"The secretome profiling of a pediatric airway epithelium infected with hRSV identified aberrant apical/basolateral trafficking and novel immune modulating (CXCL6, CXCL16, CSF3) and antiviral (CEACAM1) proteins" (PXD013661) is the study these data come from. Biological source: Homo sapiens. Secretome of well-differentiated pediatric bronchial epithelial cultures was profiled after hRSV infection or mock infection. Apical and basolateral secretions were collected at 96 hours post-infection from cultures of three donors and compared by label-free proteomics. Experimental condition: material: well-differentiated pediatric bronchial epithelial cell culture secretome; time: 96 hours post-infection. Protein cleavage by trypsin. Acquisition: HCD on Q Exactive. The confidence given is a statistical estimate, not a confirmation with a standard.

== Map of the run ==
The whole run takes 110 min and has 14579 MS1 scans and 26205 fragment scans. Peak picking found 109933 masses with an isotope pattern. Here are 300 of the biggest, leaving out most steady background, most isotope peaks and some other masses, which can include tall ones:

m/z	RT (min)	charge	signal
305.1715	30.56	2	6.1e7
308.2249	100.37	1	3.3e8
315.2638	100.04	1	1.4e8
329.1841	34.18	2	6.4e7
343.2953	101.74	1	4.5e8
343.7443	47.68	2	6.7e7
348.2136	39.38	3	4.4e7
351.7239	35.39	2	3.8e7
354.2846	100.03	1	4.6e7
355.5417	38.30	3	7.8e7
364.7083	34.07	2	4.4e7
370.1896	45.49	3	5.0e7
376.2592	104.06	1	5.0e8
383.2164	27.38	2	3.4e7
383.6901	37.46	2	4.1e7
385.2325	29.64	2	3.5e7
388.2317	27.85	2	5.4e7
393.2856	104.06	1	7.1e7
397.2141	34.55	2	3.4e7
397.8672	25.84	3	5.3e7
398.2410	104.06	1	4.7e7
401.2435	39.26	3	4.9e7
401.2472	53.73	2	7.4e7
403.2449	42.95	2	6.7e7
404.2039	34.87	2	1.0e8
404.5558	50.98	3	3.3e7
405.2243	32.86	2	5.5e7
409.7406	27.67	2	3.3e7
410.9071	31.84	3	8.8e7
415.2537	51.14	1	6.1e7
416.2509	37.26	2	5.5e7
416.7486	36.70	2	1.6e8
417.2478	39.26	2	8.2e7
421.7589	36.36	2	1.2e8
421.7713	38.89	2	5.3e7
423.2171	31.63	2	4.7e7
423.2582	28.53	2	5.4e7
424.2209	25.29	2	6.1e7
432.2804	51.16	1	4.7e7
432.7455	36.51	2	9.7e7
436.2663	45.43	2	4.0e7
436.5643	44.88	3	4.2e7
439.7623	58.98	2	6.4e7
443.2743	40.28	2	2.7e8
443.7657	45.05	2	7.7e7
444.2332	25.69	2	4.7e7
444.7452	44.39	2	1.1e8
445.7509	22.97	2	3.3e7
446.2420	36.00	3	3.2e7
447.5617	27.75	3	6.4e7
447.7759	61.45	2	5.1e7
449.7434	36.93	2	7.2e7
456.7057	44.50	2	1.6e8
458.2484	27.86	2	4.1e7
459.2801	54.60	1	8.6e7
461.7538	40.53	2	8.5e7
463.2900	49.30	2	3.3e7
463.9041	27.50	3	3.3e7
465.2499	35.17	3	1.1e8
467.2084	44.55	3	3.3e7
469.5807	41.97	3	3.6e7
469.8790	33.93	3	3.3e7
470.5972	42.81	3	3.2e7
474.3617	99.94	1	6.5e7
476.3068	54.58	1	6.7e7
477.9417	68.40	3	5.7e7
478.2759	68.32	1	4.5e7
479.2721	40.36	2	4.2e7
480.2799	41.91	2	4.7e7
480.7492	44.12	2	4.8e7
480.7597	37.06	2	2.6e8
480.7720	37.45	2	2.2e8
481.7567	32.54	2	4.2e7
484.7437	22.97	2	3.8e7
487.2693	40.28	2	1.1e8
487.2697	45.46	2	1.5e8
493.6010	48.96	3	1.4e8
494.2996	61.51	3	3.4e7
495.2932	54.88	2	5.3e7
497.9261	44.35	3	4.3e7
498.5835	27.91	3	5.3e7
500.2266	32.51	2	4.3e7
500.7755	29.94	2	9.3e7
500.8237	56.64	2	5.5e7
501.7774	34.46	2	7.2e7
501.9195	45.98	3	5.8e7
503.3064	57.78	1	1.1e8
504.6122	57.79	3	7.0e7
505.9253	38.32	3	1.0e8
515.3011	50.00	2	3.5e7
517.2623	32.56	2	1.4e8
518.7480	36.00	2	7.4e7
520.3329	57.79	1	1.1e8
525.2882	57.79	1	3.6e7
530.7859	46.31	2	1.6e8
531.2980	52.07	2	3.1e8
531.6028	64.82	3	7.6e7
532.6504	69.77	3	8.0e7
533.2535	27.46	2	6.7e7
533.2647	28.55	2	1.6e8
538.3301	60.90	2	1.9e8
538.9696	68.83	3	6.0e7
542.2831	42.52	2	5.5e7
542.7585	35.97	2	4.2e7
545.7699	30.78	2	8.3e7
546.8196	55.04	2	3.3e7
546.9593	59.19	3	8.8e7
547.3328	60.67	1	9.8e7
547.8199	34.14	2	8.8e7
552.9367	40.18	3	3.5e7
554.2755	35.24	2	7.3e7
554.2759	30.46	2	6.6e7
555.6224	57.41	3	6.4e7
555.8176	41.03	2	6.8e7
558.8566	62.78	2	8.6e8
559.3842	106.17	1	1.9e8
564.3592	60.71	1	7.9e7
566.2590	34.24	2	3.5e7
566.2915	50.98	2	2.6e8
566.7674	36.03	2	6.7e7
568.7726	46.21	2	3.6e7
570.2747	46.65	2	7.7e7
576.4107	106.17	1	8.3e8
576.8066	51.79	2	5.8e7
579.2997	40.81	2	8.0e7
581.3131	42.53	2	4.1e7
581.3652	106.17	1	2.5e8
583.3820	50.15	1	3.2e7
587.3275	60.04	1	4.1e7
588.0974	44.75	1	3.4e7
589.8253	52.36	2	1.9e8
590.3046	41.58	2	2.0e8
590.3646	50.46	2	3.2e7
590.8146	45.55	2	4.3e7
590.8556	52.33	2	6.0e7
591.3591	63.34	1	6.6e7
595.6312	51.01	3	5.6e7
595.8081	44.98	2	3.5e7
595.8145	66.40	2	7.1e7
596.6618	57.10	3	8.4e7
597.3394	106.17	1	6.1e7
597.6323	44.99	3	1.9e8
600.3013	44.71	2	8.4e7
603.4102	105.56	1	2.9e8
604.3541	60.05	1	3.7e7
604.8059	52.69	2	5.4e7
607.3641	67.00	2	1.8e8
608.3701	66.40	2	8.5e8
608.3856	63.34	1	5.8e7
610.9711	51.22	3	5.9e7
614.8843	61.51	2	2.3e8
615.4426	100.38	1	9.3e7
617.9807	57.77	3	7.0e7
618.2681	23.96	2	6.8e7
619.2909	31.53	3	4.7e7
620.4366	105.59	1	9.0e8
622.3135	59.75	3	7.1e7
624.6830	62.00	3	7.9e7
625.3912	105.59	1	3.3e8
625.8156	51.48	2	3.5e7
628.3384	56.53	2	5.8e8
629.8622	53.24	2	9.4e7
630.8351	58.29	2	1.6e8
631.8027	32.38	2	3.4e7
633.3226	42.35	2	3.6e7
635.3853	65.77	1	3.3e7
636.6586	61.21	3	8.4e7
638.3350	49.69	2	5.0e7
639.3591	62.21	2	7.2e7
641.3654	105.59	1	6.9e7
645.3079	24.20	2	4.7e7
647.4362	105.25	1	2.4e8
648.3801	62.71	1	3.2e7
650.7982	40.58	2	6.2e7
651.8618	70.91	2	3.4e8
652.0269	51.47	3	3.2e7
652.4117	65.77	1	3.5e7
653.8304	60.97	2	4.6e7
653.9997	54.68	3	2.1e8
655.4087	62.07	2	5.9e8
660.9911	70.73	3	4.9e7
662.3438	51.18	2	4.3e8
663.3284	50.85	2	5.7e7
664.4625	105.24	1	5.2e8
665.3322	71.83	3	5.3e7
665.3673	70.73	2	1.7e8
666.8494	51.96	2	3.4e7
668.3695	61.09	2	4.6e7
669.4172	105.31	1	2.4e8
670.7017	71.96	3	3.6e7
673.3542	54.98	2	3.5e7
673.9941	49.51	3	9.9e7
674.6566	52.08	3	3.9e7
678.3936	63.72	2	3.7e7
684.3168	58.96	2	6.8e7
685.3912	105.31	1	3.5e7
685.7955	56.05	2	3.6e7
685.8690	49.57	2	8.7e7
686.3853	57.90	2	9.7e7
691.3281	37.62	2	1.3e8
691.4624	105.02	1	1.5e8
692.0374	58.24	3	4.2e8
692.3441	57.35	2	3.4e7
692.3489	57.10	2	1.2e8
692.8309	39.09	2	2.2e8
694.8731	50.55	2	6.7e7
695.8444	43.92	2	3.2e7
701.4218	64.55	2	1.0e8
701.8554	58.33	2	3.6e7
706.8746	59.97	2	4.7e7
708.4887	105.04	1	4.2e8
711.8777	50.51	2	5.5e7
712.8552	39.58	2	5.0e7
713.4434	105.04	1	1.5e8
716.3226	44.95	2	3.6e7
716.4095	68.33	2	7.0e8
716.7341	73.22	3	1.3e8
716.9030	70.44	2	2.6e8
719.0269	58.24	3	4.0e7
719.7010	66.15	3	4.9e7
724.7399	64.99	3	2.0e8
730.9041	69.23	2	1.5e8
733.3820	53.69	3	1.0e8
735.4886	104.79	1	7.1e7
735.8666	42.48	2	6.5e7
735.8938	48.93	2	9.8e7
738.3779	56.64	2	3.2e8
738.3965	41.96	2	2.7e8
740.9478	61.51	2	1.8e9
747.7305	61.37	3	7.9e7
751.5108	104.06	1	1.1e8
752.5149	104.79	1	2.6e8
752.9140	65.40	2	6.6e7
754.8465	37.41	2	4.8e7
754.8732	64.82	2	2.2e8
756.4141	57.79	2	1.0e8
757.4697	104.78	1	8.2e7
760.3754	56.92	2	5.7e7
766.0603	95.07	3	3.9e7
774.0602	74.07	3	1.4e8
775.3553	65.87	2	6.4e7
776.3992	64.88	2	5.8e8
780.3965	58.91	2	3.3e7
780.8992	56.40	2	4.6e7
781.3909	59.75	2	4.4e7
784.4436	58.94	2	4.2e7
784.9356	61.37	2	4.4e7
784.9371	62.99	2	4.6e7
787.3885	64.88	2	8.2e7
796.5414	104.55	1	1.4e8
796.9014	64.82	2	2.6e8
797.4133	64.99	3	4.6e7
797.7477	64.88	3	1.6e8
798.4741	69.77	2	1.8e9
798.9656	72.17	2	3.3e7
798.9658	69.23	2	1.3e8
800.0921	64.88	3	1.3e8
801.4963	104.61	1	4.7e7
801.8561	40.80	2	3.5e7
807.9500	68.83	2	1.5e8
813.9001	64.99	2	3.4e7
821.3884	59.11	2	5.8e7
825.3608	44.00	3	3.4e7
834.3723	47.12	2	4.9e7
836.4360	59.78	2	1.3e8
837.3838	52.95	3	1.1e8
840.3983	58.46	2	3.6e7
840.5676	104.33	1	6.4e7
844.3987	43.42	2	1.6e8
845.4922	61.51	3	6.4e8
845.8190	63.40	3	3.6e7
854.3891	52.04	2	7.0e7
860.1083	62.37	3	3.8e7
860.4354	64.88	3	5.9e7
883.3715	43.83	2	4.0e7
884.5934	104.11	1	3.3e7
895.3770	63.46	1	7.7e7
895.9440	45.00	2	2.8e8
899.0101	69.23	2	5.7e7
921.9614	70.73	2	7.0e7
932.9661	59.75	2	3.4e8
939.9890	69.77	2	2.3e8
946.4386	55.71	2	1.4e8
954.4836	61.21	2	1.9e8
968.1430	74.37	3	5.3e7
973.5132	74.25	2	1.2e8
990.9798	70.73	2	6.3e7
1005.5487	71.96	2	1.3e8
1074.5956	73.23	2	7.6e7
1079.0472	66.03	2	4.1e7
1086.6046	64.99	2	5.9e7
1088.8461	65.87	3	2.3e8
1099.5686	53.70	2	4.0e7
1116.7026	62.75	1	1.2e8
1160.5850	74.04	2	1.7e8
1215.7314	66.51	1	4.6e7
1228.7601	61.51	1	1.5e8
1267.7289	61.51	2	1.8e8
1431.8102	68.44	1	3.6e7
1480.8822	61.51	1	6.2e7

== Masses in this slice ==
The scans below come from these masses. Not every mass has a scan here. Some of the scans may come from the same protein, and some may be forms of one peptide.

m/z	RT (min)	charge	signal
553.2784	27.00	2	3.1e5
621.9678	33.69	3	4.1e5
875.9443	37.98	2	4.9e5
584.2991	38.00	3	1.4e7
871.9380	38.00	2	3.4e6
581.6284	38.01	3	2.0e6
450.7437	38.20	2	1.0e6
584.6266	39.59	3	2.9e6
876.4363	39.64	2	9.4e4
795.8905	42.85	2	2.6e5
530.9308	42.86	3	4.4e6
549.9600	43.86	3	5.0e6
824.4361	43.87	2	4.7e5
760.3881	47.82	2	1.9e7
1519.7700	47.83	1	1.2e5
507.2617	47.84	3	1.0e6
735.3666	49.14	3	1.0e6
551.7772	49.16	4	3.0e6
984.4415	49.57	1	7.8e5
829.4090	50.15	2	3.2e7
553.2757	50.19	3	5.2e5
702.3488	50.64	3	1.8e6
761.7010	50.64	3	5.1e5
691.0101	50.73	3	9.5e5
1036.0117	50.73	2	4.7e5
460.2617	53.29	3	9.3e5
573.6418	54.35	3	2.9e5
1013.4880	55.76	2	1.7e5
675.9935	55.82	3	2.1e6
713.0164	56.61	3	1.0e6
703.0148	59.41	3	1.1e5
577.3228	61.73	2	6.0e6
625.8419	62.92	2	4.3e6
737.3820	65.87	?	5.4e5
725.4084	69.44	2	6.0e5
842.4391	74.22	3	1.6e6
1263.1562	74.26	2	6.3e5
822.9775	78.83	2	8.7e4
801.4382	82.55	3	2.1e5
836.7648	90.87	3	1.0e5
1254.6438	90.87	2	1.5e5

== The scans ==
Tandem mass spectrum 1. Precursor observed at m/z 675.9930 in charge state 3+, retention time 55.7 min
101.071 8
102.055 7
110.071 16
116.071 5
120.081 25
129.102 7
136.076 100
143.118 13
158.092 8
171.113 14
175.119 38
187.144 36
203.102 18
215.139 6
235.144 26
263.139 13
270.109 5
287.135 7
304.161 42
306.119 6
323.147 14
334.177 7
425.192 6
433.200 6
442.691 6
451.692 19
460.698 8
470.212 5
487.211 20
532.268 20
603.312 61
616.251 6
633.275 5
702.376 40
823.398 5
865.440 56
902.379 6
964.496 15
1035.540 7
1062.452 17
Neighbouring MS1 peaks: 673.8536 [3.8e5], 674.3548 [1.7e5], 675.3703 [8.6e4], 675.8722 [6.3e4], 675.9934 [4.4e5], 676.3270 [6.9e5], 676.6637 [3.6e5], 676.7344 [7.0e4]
Candidates:
#1 QGHFYGETAAVYVAVEER	firm, 99%
Fragment matches: {"101.071": "a1", "102.055": "imm E", "110.071": "imm H", "120.081": "imm F", "136.076": "imm Y", "143.118": "int(AV-CO)", "158.092": "a2", "171.113": "int(AV)", "175.119": "y1", "235.144": "int(VY-CO)", "263.139": "int(VY)", "287.135": "y2-NH3", "304.161": "y2", "306.119": "b3-NH3", "323.147": "b3", "334.177": "int(AVY)", "433.200": "y3", "451.692": "b8-H2O++", "460.698": "b8++", "470.212": "b4", "487.211": "b9-H2O++", "532.268": "y4", "603.312": "y5", "616.251": "b5-NH3", "633.275": "b5", "702.376": "y6", "865.440": "y7", "902.379": "b8-H2O", "964.496": "y8", "1035.540": "y9", "1062.452": "b10"}

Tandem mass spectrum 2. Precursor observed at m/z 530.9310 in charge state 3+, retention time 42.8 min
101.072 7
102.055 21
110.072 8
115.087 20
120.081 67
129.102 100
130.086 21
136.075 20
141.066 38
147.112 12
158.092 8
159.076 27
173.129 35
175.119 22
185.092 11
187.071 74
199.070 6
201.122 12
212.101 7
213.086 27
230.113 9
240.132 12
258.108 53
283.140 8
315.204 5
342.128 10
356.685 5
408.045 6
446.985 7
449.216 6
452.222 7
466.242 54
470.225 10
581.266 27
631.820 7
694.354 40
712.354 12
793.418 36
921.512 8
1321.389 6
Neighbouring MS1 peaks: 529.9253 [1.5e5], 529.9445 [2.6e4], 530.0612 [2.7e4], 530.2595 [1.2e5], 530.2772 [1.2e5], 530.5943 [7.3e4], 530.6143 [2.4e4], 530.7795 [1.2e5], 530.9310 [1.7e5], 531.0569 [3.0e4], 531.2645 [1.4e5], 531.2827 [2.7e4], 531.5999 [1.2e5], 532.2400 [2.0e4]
Candidates:
#1 ADAAPDEKVLDSGFR	firm, 99%
Fragment matches: {"102.055": "imm E", "120.081": "imm F", "158.092": "y1-NH3", "159.076": "a2", "175.119": "y1", "185.092": "int(PD-CO)", "187.071": "b2", "213.086": "int(PD)", "230.113": "a3", "240.132": "int(AAP)", "258.108": "b3", "342.128": "int(PDE)", "449.216": "b9++", "466.242": "y4", "470.225": "int(PDEK)", "581.266": "y5", "631.820": "y11++", "694.354": "y6", "793.418": "y7", "921.512": "y8"}

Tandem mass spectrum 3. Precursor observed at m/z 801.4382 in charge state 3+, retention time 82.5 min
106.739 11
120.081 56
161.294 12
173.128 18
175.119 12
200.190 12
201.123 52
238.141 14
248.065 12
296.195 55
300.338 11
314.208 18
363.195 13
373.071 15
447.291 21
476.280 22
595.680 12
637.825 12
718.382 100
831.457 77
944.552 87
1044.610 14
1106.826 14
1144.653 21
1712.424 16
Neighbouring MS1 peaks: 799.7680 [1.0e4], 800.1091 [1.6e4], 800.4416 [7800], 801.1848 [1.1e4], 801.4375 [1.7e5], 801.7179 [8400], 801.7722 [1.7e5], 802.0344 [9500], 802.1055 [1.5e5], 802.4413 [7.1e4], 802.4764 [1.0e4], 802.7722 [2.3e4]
Candidates:
#1 LSLLEEPGNGTFTVILNQLTSR	good, 90%
Fragment matches: {"120.081": "imm F", "173.128": "a2", "175.119": "y1", "201.123": "b2", "296.195": "b3-H2O", "314.208": "b3", "363.195": "y3", "476.280": "y4", "718.382": "y6", "831.457": "y7", "944.552": "y8", "1144.653": "y10"}

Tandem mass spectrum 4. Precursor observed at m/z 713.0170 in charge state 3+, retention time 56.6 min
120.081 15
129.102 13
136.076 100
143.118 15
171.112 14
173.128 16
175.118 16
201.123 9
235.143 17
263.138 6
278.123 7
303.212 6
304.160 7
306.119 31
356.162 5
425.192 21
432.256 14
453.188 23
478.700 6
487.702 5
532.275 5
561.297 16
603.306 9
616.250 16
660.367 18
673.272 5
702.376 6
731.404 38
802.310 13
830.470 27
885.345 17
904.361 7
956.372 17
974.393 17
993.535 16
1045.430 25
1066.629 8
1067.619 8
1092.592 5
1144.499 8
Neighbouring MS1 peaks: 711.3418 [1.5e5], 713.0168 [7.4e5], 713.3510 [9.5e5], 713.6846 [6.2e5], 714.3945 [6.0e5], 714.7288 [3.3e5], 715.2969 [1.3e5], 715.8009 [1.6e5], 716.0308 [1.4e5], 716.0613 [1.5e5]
Candidates:
#1 (pyro)-QGHFYGETAAVYVAVEERK	firm, 99%
Fragment matches: {"120.081": "imm F", "129.102": "y1-H2O", "136.076": "imm Y", "143.118": "int(AV-CO)", "171.112": "int(AV)", "235.143": "int(VY-CO)", "263.138": "int(VY)", "278.123": "a3", "303.212": "y2", "306.119": "b3", "425.192": "a4", "432.256": "y3", "453.188": "b4", "478.700": "b9-H2O++", "487.702": "b9++", "561.297": "y4", "616.250": "b5", "660.367": "y5", "673.272": "b6", "731.404": "y6", "802.310": "b7", "830.470": "y7", "885.345": "b8-H2O", "956.372": "b9-H2O", "974.393": "b9", "993.535": "y8", "1045.430": "b10", "1092.592": "y9", "1144.499": "b11"}

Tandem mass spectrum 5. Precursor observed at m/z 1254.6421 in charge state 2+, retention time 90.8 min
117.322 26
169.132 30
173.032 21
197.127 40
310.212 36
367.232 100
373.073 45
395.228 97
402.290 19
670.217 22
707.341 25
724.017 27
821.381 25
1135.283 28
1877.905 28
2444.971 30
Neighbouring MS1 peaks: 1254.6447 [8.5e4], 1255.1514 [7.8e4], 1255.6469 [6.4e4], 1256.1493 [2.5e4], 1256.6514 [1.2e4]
Candidates:
#1 (pyro)-QIGLYPVLVIDSSGYVNPNYTGR	tentative, 60%
Fragment matches: {"197.127": "a2", "310.212": "int(PVL)", "367.232": "a4", "395.228": "b4", "707.341": "y6", "821.381": "y7"}

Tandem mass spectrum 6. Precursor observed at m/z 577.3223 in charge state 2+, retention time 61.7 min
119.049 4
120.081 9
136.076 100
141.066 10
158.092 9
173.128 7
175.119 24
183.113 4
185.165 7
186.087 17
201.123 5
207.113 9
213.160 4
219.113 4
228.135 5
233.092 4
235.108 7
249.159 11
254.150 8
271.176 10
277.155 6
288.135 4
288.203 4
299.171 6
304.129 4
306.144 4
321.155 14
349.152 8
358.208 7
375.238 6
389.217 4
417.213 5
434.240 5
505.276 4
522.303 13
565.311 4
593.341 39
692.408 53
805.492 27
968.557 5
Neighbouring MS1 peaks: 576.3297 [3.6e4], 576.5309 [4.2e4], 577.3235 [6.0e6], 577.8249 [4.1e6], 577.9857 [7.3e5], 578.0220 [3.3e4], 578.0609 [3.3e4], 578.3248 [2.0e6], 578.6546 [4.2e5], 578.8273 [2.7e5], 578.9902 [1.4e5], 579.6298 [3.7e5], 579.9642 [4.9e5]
Candidates:
#1 GGAYLVAFSLR	firm, 99%
Fragment matches: {"120.081": "imm F", "136.076": "imm Y", "158.092": "a3", "173.128": "int(SL-CO)", "175.119": "y1", "183.113": "int(SL-H2O)", "185.165": "int(LV-CO)", "186.087": "b3", "201.123": "int(SL)", "207.113": "int(AY-CO)", "213.160": "int(LV)", "219.113": "int(AF)", "235.108": "int(AY)", "249.159": "int(YL-CO)", "271.176": "y2-NH3", "277.155": "int(YL)", "288.135": "int(AFS-H2O)", "288.203": "y2", "306.144": "int(AFS)", "321.155": "a4", "349.152": "b4", "358.208": "y3-NH3", "375.238": "y3", "505.276": "y4-NH3", "522.303": "y4", "593.341": "y5", "692.408": "y6", "805.492": "y7", "968.557": "y8"}

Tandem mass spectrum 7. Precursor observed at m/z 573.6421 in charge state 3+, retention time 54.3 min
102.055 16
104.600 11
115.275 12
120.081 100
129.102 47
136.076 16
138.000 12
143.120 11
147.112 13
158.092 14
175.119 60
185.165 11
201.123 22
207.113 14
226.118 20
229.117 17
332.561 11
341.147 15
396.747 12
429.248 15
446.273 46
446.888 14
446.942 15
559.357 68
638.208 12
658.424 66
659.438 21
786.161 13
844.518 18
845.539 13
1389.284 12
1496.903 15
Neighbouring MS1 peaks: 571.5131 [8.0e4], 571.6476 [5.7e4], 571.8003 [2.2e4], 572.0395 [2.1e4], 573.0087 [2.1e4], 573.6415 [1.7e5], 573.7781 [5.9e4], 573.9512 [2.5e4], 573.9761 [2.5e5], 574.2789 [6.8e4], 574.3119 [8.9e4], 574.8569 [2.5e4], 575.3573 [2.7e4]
Candidates:
#1 PQDKDGSFSVVITGLR	good, 90%
Fragment matches: {"120.081": "imm F", "158.092": "y1-NH3", "175.119": "y1", "226.118": "b2", "341.147": "b3", "429.248": "y4-NH3", "446.273": "y4", "559.357": "y5", "658.424": "y6", "844.518": "y8"}

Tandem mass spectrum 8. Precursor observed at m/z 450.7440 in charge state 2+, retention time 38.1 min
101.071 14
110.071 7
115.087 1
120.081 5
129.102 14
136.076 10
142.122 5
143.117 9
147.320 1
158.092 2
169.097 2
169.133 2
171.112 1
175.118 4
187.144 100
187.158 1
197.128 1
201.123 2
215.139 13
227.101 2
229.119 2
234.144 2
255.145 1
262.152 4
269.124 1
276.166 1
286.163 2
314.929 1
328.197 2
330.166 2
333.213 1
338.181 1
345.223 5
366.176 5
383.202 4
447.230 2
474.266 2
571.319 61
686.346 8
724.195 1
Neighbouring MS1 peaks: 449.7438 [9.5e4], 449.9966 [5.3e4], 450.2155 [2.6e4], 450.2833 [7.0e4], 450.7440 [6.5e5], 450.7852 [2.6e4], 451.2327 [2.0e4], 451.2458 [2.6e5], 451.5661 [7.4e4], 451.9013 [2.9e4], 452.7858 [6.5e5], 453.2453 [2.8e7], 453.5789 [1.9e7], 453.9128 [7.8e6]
Candidates:
#1 LSEPELGR	firm, 98%
Fragment matches: {"158.092": "y1-NH3", "175.118": "y1", "201.123": "b2", "286.163": "y5++", "328.197": "y3-NH3", "330.166": "b3", "345.223": "y3", "474.266": "y4", "571.319": "y5"}

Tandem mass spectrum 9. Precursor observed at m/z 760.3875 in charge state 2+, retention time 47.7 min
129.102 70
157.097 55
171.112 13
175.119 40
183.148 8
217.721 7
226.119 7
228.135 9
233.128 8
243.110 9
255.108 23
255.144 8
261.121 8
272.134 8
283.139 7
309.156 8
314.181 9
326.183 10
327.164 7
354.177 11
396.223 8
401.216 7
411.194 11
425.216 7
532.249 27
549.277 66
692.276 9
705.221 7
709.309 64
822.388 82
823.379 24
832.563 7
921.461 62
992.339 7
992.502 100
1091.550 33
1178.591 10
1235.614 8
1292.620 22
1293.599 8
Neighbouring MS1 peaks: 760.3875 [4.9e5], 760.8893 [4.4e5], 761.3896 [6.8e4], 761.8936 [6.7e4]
Candidates:
#1 GVAGGSVAVLC(cam)PYNR	firm, 99%
Fragment matches: {"129.102": "a2", "157.097": "b2", "171.112": "int(VA)", "175.119": "y1", "228.135": "b3", "233.128": "int(PY-CO)", "261.121": "int(PY)", "272.134": "y2-NH3", "411.194": "b6-H2O", "532.249": "y4-NH3", "549.277": "y4", "692.276": "y5-NH3", "709.309": "y5", "822.388": "y6", "921.461": "y7", "992.502": "y8", "1091.550": "y9", "1178.591": "y10", "1235.614": "y11", "1292.620": "y12"}

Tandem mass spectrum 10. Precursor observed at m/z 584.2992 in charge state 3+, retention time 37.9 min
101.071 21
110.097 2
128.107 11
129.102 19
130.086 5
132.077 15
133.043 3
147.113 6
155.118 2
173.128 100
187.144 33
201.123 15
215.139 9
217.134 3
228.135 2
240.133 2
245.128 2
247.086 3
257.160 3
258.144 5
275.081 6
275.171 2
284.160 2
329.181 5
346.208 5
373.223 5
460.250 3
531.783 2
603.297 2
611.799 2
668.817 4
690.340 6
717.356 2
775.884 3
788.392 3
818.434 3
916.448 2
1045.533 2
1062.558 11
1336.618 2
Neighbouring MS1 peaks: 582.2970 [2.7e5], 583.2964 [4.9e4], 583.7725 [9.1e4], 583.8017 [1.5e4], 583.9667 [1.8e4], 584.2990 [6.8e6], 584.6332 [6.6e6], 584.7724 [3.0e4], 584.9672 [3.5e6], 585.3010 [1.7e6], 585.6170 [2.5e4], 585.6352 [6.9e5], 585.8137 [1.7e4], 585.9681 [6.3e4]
Candidates:
#1 TVTINC(cam)PFKTENAQK	firm, 99%
Fragment matches: {"101.071": "imm Q", "129.102": "y1-H2O", "130.086": "y1-NH3", "133.043": "imm C(cam)", "147.113": "y1", "173.128": "a2", "187.144": "int(TI-CO)", "201.123": "b2", "215.139": "int(TI)", "217.134": "int(PF-CO)", "228.135": "int(IN)", "245.128": "int(PF)", "247.086": "int(NC(cam)-CO)", "257.160": "y2-H2O", "258.144": "y2-NH3", "275.081": "int(NC(cam))", "275.171": "y2", "284.160": "b3-H2O", "329.181": "y3-NH3", "346.208": "y3", "373.223": "int(PFK)", "460.250": "y4", "531.783": "y9++", "611.799": "y10++", "668.817": "y11++", "690.340": "y6", "717.356": "int(PFKTEN)", "775.884": "y13++", "818.434": "y7", "1045.533": "y9-NH3", "1062.558": "y9", "1336.618": "y11"}

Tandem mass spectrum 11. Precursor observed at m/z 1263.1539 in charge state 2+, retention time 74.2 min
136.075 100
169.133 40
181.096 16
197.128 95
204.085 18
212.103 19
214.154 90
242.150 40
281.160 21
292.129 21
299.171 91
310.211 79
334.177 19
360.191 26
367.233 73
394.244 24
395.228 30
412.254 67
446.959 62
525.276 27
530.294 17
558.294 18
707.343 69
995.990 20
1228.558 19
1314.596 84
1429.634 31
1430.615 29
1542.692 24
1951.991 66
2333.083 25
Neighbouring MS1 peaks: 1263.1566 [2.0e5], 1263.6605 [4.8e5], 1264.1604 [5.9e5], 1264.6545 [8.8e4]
Candidates:
#1 QIGLYPVLVIDSSGYVNPNYTGR	good, 90%
Fragment matches: {"136.075": "imm Y", "169.133": "int(PV-CO)", "197.128": "int(PV)", "212.103": "int(NP)", "214.154": "a2", "242.150": "b2", "281.160": "b3-H2O", "299.171": "b3", "310.211": "int(PVL)", "334.177": "int(GLY)", "360.191": "int(YPV)", "394.244": "b4-H2O", "395.228": "b4-NH3", "412.254": "b4", "558.294": "b5-NH3", "707.343": "y6", "1314.596": "y12", "1429.634": "y13", "1542.692": "y14"}

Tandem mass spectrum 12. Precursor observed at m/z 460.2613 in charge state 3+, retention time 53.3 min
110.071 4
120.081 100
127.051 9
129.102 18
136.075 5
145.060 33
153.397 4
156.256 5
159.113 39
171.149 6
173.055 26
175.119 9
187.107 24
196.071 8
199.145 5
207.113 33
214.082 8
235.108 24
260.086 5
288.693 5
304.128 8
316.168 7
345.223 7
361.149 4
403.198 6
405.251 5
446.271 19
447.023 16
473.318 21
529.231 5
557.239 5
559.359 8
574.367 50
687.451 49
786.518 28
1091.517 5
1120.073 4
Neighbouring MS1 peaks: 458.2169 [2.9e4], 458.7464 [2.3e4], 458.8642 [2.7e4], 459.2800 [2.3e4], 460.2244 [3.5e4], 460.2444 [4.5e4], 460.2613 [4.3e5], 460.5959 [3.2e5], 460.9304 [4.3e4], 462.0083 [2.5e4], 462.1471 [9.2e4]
Candidates:
#1 DGSFSVVITGLRK	firm, 99%
Fragment matches: {"120.081": "imm F", "129.102": "y1-H2O", "145.060": "a2", "159.113": "int(SV-CO)", "171.149": "int(VV-CO)", "173.055": "b2", "187.107": "int(SV)", "199.145": "int(VV)", "207.113": "int(SF-CO)", "235.108": "int(SF)", "260.086": "b3", "473.318": "y4", "574.367": "y5", "687.451": "y6", "786.518": "y7"}

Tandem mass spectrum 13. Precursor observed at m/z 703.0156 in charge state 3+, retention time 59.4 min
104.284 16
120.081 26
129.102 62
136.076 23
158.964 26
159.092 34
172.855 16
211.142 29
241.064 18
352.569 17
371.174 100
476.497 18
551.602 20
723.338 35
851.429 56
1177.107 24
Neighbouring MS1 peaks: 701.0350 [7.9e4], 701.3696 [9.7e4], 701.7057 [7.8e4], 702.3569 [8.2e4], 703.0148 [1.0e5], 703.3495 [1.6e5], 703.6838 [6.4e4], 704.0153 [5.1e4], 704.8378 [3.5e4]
Candidates:
#1 C(cam)PLLVDSEGWVKAQYEGR	tentative, 60%
Fragment matches: {"136.076": "imm Y", "159.092": "imm W", "211.142": "int(PL)", "371.174": "b3", "723.338": "y6", "851.429": "y7"}

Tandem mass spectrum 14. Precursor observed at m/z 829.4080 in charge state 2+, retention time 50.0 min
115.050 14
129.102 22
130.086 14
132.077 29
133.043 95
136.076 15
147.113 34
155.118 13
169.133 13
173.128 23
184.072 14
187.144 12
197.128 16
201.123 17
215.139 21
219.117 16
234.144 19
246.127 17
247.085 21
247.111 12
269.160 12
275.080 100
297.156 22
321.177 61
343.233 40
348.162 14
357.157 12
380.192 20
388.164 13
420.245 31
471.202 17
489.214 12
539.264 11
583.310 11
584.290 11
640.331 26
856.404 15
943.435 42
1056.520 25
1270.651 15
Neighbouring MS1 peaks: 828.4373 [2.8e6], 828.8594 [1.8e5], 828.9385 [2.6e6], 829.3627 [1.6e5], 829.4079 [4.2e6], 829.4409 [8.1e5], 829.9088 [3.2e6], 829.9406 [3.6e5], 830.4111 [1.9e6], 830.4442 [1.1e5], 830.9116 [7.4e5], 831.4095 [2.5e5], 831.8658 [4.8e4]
Candidates:
#1 GGC(cam)ITLISSEGYVSSK	firm, 99%
Fragment matches: {"115.050": "b2", "129.102": "y1-H2O", "130.086": "y1-NH3", "133.043": "imm C(cam)", "136.076": "imm Y", "147.113": "y1", "173.128": "int(IS-CO)", "187.144": "int(IT-CO)", "197.128": "int(IT-H2O)", "201.123": "int(IS)", "215.139": "int(IT)", "234.144": "y2", "247.085": "a3", "275.080": "b3", "321.177": "y3", "388.164": "b4", "420.245": "y4", "471.202": "b5-H2O", "489.214": "b5", "583.310": "y5", "584.290": "b6-H2O", "640.331": "y6", "856.404": "y8", "943.435": "y9", "1056.520": "y10", "1270.651": "y12"}

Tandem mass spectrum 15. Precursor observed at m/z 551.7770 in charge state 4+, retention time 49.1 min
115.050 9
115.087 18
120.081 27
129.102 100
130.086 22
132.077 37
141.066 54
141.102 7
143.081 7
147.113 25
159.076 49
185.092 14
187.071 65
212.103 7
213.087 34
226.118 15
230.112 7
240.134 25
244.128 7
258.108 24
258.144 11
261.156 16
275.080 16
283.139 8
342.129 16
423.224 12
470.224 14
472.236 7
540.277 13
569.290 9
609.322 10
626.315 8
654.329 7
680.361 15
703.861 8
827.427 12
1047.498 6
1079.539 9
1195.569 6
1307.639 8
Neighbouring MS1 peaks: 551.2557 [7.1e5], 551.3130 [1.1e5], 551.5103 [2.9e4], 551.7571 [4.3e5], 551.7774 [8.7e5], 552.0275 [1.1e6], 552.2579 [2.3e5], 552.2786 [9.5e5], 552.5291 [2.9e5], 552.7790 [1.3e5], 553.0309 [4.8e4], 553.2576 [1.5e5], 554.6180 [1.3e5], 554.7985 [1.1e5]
Against scan 2, the neutral mass is about 613.31 Da heavier. The peaks in common include scan 2's b2 and b3. Shifted by that mass: scan 2's y4 to 1079.539 (y9 here), y6 to 1307.639 (y11 here).
Candidates:
#1 ADAAPDEKVLDSGFREIENK	good, 90%
Fragment matches: {"120.081": "imm F", "129.102": "y1-H2O", "130.086": "y1-NH3", "147.113": "y1", "159.076": "a2", "187.071": "b2", "230.112": "a3", "240.134": "int(AAP)", "244.128": "y2-NH3", "258.108": "b3", "261.156": "y2", "342.129": "int(PDE)", "470.224": "int(PDEK)", "472.236": "int(DEKV)", "540.277": "y9++", "569.290": "int(PDEKV)", "654.329": "y11++", "703.861": "y12++", "1079.539": "y9", "1307.639": "y11"}

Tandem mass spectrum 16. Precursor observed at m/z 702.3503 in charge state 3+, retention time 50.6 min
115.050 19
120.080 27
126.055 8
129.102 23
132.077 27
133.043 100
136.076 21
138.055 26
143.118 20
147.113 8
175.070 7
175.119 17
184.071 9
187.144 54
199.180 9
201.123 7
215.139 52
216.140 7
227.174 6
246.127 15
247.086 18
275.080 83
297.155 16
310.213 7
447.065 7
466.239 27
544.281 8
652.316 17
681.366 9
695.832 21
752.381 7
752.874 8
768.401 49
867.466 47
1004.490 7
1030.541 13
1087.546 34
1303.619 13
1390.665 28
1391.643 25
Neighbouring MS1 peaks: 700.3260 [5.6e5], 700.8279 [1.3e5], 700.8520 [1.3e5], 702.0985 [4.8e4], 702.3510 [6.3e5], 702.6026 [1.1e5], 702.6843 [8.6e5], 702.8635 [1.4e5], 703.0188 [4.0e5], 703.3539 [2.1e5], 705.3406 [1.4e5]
Compared with scan 14, the neutral mass is about 447.23 Da heavier. Shared peaks include scan 14's b2 and b3. Moved by the same mass: that scan's y2 to 681.366 (y6 here), y3 to 768.401 (y7 here), y4 to 867.466 (y8 here), y5 to 1030.541 (y9 here), y6 to 1087.546 (y10 here).
Candidates:
#1 GGC(cam)ITLISSEGYVSSKYAGR	firm, 99%
Fragment matches: {"115.050": "b2", "133.043": "imm C(cam)", "136.076": "imm Y", "175.070": "int(SS)", "175.119": "y1", "187.144": "int(IT-CO)", "199.180": "int(LI-CO)", "201.123": "int(IS)", "215.139": "int(IT)", "216.140": "int(IT) isotope", "227.174": "int(LI)", "247.086": "a3", "275.080": "b3", "466.239": "y4", "544.281": "y10++", "652.316": "y12++", "681.366": "y6", "695.832": "y13++", "752.381": "y14++", "768.401": "y7", "867.466": "y8", "1030.541": "y9", "1087.546": "y10", "1303.619": "y12", "1390.665": "y13"}

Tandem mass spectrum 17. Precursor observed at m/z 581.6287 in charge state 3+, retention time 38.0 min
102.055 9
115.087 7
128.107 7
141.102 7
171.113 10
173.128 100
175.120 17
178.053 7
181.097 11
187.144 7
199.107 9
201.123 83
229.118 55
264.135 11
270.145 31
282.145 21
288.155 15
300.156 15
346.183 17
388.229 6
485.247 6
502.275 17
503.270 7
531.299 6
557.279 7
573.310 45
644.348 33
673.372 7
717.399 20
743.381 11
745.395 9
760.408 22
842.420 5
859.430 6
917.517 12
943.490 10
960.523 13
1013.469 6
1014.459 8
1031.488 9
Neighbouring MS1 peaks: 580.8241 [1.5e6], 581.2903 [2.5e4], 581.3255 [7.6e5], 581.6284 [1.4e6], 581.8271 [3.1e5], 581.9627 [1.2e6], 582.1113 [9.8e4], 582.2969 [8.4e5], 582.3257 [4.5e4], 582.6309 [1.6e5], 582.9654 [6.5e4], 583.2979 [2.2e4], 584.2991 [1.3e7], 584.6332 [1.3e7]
Candidates:
#1 VEAPTTLGDNTAANNVR	firm, 99%
Fragment matches: {"102.055": "imm E", "171.113": "int(LG)", "175.120": "y1", "181.097": "int(PT-H2O)", "199.107": "int(PT)", "201.123": "a2", "229.118": "b2", "270.145": "int(APT)", "282.145": "b3-H2O", "300.156": "b3", "388.229": "y3", "485.247": "y4-NH3", "502.275": "y4", "573.310": "y5", "644.348": "y6", "745.395": "y7", "842.420": "y8-NH3", "859.430": "y8", "1013.469": "y10-H2O", "1014.459": "y10-NH3", "1031.488": "y10"}

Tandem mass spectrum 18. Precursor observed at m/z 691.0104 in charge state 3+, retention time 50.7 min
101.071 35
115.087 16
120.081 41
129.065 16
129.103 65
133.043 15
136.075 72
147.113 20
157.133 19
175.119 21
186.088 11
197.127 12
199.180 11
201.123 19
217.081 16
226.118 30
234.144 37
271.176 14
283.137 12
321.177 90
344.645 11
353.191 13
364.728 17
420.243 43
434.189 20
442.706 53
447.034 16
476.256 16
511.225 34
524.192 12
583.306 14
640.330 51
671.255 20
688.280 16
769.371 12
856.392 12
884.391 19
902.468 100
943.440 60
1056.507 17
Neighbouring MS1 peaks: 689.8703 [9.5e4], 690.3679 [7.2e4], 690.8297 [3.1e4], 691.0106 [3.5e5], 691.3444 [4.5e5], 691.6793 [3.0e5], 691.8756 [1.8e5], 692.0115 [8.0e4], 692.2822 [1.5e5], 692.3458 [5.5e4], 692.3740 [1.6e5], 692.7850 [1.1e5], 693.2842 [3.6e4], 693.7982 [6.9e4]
Relative to scan 14, this peptide measures about 413.21 Da heavier. Recurring here: scan 14's y2, y3, y4, y5, y6, y8, y9 and y10. Moved by the same mass: scan 14's b3 to 688.280 (b7 here).
Candidates:
#1 Q(deam)GARGGC(cam)ITLISSEGYVSSK	good, 90%
Fragment matches: {"101.071": "int(GA-CO)", "129.065": "int(GA)", "129.103": "y1-H2O", "133.043": "imm C(cam)", "136.075": "imm Y", "147.113": "y1", "201.123": "int(IS)", "217.081": "int(SE)", "234.144": "y2", "321.177": "y3", "344.645": "b7++", "420.243": "y4", "442.706": "b9-H2O++", "511.225": "b6-NH3", "583.306": "y5", "640.330": "y6", "671.255": "b7-NH3", "688.280": "b7", "769.371": "y7", "856.392": "y8", "884.391": "b9-H2O", "943.440": "y9", "1056.507": "y10"}

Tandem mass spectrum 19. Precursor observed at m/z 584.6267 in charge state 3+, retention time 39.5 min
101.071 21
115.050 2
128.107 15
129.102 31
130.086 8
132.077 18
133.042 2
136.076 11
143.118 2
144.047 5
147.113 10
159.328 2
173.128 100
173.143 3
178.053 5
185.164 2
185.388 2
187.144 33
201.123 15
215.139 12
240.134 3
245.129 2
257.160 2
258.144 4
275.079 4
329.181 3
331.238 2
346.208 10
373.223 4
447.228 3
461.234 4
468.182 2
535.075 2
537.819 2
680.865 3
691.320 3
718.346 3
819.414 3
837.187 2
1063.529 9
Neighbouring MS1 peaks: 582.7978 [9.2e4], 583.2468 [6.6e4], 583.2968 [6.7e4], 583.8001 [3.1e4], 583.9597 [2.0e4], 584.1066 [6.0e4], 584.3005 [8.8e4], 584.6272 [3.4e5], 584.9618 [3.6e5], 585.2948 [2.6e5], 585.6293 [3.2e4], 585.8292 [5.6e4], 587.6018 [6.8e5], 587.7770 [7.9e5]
Relative to scan 10, this peptide measures about 0.98 Da heavier. Shared peaks include scan 10's b2, y1 and y3. Shifted by that mass: scan 10's y4 to 461.234, y6 to 691.320, y7 to 819.414, y9 to 1063.529.
Candidates:
#1 TVTINC(cam)PFKTEN(deam)AQK	firm, 99%
Fragment matches: {"101.071": "imm Q", "129.102": "y1-H2O", "130.086": "y1-NH3", "133.042": "imm C(cam)", "147.113": "y1", "173.128": "a2", "187.144": "int(TI-CO)", "201.123": "b2", "215.139": "int(TI)", "245.129": "int(PF)", "257.160": "y2-H2O", "258.144": "y2-NH3", "275.079": "int(NC(cam))", "329.181": "y3-NH3", "346.208": "y3", "373.223": "int(PFK)", "461.234": "y4", "691.320": "y6", "819.414": "y7", "1063.529": "y9"}

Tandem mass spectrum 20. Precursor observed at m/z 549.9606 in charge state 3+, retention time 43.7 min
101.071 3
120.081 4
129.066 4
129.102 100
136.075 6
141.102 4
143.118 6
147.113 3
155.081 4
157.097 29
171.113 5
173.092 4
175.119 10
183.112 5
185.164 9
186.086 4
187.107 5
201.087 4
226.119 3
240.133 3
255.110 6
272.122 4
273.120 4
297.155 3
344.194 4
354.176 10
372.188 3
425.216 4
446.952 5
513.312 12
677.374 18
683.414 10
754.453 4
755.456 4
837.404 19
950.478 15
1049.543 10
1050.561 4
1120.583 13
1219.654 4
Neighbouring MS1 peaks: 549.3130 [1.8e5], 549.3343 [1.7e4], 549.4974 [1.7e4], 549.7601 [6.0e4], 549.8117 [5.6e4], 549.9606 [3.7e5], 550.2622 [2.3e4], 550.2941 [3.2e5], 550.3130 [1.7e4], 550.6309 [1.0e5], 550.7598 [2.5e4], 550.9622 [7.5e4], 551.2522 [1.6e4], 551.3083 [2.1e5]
Against scan 9, the neutral mass is about 128.10 Da heavier. Shared peaks include scan 9's b2. Moved by the same mass: that scan's y4 to 677.374 (y5 here), y5 to 837.404 (y6 here), y6 to 950.478 (y7 here), y7 to 1049.543 (y8 here), y8 to 1120.583 (y9 here).
Candidates:
#1 GVAGGSVAVLC(cam)PYNRK	firm, 99%
Fragment matches: {"101.071": "int(AG-CO)", "129.066": "int(AG)", "129.102": "a2", "136.075": "imm Y", "143.118": "int(VA-CO)", "147.113": "y1", "157.097": "b2", "171.113": "int(VA)", "186.086": "int(AGG)", "187.107": "int(SV)", "273.120": "int(AGGS)", "677.374": "y5", "837.404": "y6", "950.478": "y7", "1049.543": "y8", "1050.561": "b12-H2O", "1120.583": "y9", "1219.654": "y10"}

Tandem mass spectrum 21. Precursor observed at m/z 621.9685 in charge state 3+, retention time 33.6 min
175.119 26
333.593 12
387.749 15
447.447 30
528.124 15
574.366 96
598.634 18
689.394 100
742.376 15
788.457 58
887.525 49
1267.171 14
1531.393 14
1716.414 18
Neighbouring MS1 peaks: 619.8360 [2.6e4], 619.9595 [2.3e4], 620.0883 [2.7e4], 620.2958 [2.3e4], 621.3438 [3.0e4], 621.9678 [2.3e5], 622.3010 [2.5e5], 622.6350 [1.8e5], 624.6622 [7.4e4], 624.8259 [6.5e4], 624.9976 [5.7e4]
Candidates:
#1 QSSGENC(cam)DVVVN(deam)TLGKR	good, 90%
Fragment matches: {"175.119": "y1", "574.366": "y5", "689.394": "y6", "788.457": "y7", "887.525": "y8"}

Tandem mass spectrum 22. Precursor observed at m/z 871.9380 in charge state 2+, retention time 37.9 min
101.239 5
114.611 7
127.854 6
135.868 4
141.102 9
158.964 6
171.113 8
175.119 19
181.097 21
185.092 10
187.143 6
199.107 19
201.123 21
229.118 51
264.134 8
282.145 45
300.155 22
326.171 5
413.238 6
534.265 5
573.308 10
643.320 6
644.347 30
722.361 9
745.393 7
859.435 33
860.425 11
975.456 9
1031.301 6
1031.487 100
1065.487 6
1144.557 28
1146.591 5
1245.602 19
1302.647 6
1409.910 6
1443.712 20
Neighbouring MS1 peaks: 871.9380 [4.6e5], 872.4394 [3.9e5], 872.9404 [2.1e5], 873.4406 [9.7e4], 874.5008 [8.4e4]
Same neutral mass as scan 17, in a different charge state and at about the same time. Recurring here: that scan's b2, b3, y1, y5, y6, y7, y8 and y10.
Candidates:
#1 VEAPTTLGDNTAANNVR	firm, 99%
Fragment matches: {"171.113": "int(LG)", "175.119": "y1", "181.097": "int(PT-H2O)", "199.107": "int(PT)", "201.123": "a2", "229.118": "b2", "282.145": "b3-H2O", "300.155": "b3", "413.238": "int(PTTL)", "573.308": "y5", "644.347": "y6", "722.361": "y14++", "745.393": "y7", "859.435": "y8", "1031.487": "y10", "1443.712": "y14"}

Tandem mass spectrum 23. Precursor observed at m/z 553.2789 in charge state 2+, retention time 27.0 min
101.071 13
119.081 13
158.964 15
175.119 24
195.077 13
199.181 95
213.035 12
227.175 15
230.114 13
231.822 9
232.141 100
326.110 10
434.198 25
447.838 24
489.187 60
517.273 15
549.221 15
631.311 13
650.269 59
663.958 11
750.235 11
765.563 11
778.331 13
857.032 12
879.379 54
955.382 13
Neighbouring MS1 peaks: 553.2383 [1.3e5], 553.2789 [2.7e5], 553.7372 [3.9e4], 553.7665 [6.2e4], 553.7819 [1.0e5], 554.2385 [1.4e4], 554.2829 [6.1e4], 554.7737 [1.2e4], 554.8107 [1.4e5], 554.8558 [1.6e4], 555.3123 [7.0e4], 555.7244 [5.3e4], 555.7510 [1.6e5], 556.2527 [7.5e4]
Candidates:
#1 LLTQTDSDGR	firm, 99%
Fragment matches: {"101.071": "imm Q", "175.119": "y1", "199.181": "a2", "227.175": "b2", "230.114": "int(TQ)", "232.141": "y2", "434.198": "y4", "549.221": "y5", "650.269": "y6", "778.331": "y7", "879.379": "y8"}

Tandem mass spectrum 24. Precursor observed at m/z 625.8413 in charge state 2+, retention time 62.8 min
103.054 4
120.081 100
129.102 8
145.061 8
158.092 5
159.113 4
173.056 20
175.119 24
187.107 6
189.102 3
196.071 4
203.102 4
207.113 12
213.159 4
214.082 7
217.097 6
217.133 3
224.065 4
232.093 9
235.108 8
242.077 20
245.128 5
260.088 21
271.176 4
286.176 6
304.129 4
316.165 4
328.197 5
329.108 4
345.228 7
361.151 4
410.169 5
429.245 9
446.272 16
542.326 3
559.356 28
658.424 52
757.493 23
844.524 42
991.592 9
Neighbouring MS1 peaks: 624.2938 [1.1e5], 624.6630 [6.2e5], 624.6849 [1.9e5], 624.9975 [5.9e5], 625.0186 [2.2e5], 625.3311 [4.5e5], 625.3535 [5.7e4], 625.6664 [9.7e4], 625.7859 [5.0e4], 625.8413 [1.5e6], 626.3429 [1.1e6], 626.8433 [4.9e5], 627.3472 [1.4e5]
Relative to scan 12, this peptide measures about 128.09 Da lighter. Recurring here: scan 12's b2 and b3. Shifted by that mass: scan 12's y4 to 345.228 (y3 here), y5 to 446.272 (y4 here), y6 to 559.356 (y5 here), y7 to 658.424 (y6 here).
Candidates:
#1 DGSFSVVITGLR	firm, 99%
Fragment matches: {"120.081": "imm F", "145.061": "a2", "158.092": "y1-NH3", "159.113": "int(SV-CO)", "173.056": "b2", "175.119": "y1", "187.107": "int(SV)", "207.113": "int(SF-CO)", "213.159": "int(VI)", "217.097": "int(SF-H2O)", "232.093": "a3", "235.108": "int(SF)", "242.077": "b3-H2O", "260.088": "b3", "271.176": "y2-NH3", "286.176": "int(SVV)", "328.197": "y3-NH3", "345.228": "y3", "429.245": "y4-NH3", "446.272": "y4", "542.326": "y5-NH3", "559.356": "y5", "658.424": "y6", "757.493": "y7", "844.524": "y8", "991.592": "y9"}

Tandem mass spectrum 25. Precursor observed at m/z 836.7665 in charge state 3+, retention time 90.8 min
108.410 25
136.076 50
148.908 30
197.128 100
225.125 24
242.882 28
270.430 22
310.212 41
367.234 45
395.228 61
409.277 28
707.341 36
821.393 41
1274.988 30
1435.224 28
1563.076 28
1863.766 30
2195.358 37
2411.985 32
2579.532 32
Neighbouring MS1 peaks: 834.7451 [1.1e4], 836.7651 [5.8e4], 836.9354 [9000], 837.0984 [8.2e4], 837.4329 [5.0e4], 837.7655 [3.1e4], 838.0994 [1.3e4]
Candidates:
#1 (pyro)-QIGLYPVLVIDSSGYVNPNYTGR	tentative, 60%
Fragment matches: {"136.076": "imm Y", "197.128": "a2", "225.125": "b2", "310.212": "int(PVL)", "367.234": "a4", "395.228": "b4", "707.341": "y6", "821.393": "y7"}

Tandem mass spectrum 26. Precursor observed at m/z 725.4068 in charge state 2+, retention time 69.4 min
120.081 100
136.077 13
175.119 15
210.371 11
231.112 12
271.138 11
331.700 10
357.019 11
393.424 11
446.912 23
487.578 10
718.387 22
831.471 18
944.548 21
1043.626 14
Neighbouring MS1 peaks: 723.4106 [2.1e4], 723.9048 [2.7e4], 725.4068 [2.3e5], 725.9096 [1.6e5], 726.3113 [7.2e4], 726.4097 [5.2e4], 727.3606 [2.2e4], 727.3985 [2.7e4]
Relative to scan 3, this peptide measures about 952.49 Da lighter. Shared peaks include that scan's y1, y6, y7 and y8.
Candidates:
#1 GTFTVILNQLTSR	good, 90%
Fragment matches: {"120.081": "imm F", "175.119": "y1", "718.387": "y6", "831.471": "y7", "944.548": "y8", "1043.626": "y9"}

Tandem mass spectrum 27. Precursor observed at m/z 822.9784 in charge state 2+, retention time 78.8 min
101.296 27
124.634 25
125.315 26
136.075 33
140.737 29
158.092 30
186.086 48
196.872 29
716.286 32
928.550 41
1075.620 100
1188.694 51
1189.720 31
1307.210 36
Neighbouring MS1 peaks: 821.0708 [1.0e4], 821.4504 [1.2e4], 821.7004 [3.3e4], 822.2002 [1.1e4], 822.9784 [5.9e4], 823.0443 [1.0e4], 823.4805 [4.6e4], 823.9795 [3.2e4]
Candidates:
#1 GTGQLLFSVVINQLR	tentative, 60%
Fragment matches: {"158.092": "y1-NH3", "186.086": "int(GQ)", "928.550": "y8", "1075.620": "y9", "1188.694": "y10"}

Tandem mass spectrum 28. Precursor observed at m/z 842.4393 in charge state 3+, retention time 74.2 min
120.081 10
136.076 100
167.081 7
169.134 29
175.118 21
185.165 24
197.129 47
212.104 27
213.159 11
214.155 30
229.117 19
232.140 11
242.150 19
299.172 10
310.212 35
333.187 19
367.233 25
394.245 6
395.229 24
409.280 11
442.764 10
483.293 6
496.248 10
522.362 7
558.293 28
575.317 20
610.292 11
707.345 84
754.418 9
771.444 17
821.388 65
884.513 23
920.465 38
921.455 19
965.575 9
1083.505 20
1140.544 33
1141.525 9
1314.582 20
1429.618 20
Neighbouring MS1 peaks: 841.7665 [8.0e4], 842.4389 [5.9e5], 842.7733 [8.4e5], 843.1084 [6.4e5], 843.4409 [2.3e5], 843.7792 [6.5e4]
The same neutral mass as scan 11, in a different charge state and at about the same time. Shared peaks include scan 11's b2, b3, y6, y12 and y13.
Candidates:
#1 QIGLYPVLVIDSSGYVNPNYTGR	firm, 99%
Fragment matches: {"136.076": "imm Y", "169.134": "int(PV-CO)", "175.118": "y1", "185.165": "int(VL-CO)", "197.129": "int(PV)", "212.104": "int(NP)", "213.159": "int(VL)", "214.155": "a2", "229.117": "int(ID)", "232.140": "y2", "242.150": "b2", "299.172": "b3", "310.212": "int(PVL)", "333.187": "y3", "394.245": "b4-H2O", "395.229": "b4-NH3", "409.280": "int(PVLV)", "496.248": "y4", "522.362": "int(PVLVI)", "558.293": "b5-NH3", "575.317": "b5", "610.292": "y5", "707.345": "y6", "754.418": "b7-NH3", "771.444": "b7", "821.388": "y7", "884.513": "b8", "920.465": "y8", "965.575": "b9-H2O", "1083.505": "y9", "1140.544": "y10", "1314.582": "y12", "1429.618": "y13"}

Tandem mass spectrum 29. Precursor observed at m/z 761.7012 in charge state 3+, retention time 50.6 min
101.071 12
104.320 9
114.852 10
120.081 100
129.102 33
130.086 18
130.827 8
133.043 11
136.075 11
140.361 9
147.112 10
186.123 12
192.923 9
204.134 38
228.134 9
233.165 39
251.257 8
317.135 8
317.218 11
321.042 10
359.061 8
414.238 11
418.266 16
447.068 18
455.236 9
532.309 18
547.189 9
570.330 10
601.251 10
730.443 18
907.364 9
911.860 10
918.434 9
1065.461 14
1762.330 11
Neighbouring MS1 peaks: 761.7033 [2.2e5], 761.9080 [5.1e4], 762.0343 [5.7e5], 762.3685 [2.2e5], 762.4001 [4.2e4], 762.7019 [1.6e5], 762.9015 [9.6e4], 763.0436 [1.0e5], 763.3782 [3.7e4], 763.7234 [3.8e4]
Candidates:
#1 FLC(cam)RQSSGENC(cam)DVVVNTLGK	good, 90%
Fragment matches: {"101.071": "imm Q", "120.081": "imm F", "129.102": "y1-H2O", "130.086": "y1-NH3", "133.043": "imm C(cam)", "147.112": "y1", "186.123": "y2-H2O", "204.134": "y2", "233.165": "a2", "317.218": "y3", "418.266": "y4", "532.309": "y5", "730.443": "y7", "918.434": "b8-H2O", "1065.461": "b9"}

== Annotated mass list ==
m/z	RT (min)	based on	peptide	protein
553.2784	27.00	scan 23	LLTQTDSDGR	CILP
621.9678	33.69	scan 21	QSSGENC(cam)DVVVN(deam)TLGKR	PIGR
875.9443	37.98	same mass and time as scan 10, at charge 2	TVTINC(cam)PFKTENAQK	PIGR
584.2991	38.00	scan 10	TVTINC(cam)PFKTENAQK	PIGR
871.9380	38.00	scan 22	VEAPTTLGDNTAANNVR	VMO1
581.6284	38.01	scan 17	VEAPTTLGDNTAANNVR	VMO1
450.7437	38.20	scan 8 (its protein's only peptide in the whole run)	LSEPELGR	ZNF488 (rests on one peptide)
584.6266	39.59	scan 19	TVTINC(cam)PFKTEN(deam)AQK	PIGR
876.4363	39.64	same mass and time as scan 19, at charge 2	TVTINC(cam)PFKTEN(deam)AQK	PIGR
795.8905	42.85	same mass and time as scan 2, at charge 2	ADAAPDEKVLDSGFR	PIGR
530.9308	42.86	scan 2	ADAAPDEKVLDSGFR	PIGR
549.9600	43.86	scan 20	GVAGGSVAVLC(cam)PYNRK	PIGR
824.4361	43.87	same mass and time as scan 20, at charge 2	GVAGGSVAVLC(cam)PYNRK	PIGR
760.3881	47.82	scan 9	GVAGGSVAVLC(cam)PYNR	PIGR
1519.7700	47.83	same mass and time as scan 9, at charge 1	GVAGGSVAVLC(cam)PYNR	PIGR
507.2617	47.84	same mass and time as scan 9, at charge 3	GVAGGSVAVLC(cam)PYNR	PIGR
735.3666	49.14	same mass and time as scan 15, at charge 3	ADAAPDEKVLDSGFREIENK	PIGR
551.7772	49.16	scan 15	ADAAPDEKVLDSGFREIENK	PIGR
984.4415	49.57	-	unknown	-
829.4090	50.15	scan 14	GGC(cam)ITLISSEGYVSSK	PIGR
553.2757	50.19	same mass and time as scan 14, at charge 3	GGC(cam)ITLISSEGYVSSK	PIGR
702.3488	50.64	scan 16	GGC(cam)ITLISSEGYVSSKYAGR	PIGR
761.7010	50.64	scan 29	FLC(cam)RQSSGENC(cam)DVVVNTLGK	PIGR
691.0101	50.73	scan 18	Q(deam)GARGGC(cam)ITLISSEGYVSSK	PIGR
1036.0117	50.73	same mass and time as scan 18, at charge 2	Q(deam)GARGGC(cam)ITLISSEGYVSSK	PIGR
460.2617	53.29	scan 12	DGSFSVVITGLRK	PIGR
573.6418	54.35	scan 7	PQDKDGSFSVVITGLR	PIGR
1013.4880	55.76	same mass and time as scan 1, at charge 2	QGHFYGETAAVYVAVEER	PIGR
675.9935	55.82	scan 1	QGHFYGETAAVYVAVEER	PIGR
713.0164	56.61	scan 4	(pyro)-QGHFYGETAAVYVAVEERK	PIGR
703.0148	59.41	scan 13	C(cam)PLLVDSEGWVKAQYEGR (uncertain)	PIGR, if the peptide is right
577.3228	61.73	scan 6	GGAYLVAFSLR	VMO1
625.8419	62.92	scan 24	DGSFSVVITGLR	PIGR
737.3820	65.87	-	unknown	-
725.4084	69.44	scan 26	GTFTVILNQLTSR	PIGR
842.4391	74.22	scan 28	QIGLYPVLVIDSSGYVNPNYTGR	PIGR
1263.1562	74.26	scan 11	QIGLYPVLVIDSSGYVNPNYTGR	PIGR
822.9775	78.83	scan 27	GTGQLLFSVVINQLR (uncertain)	PIGR, if the peptide is right
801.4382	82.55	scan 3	LSLLEEPGNGTFTVILNQLTSR	PIGR
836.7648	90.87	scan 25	(pyro)-QIGLYPVLVIDSSGYVNPNYTGR (uncertain)	PIGR, if the peptide is right
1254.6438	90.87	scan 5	(pyro)-QIGLYPVLVIDSSGYVNPNYTGR (uncertain)	PIGR, if the peptide is right

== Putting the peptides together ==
- Scans 1, 2, 3, 4, 7, 9, 10, 11, 12, 14, 15, 16, 18, 19, 20, 21, 24, 26, 28 and 29: 18 peptides of Polymeric immunoglobulin receptor (PIGR, P01833). These scans cover residues 58-81, 147-161, 168-190, 269-289, 301-317, 361-376, 413-434, 548-566 and 578-597 of its 764 residues. Scans 5, 13, 25 and 27 may belong here too.
- Scans 6, 17 and 22: 2 peptides of Vitelline membrane outer layer protein 1 homolog (VMO1, Q7Z5L0). These scans cover residues 116-143 of its 202 residues.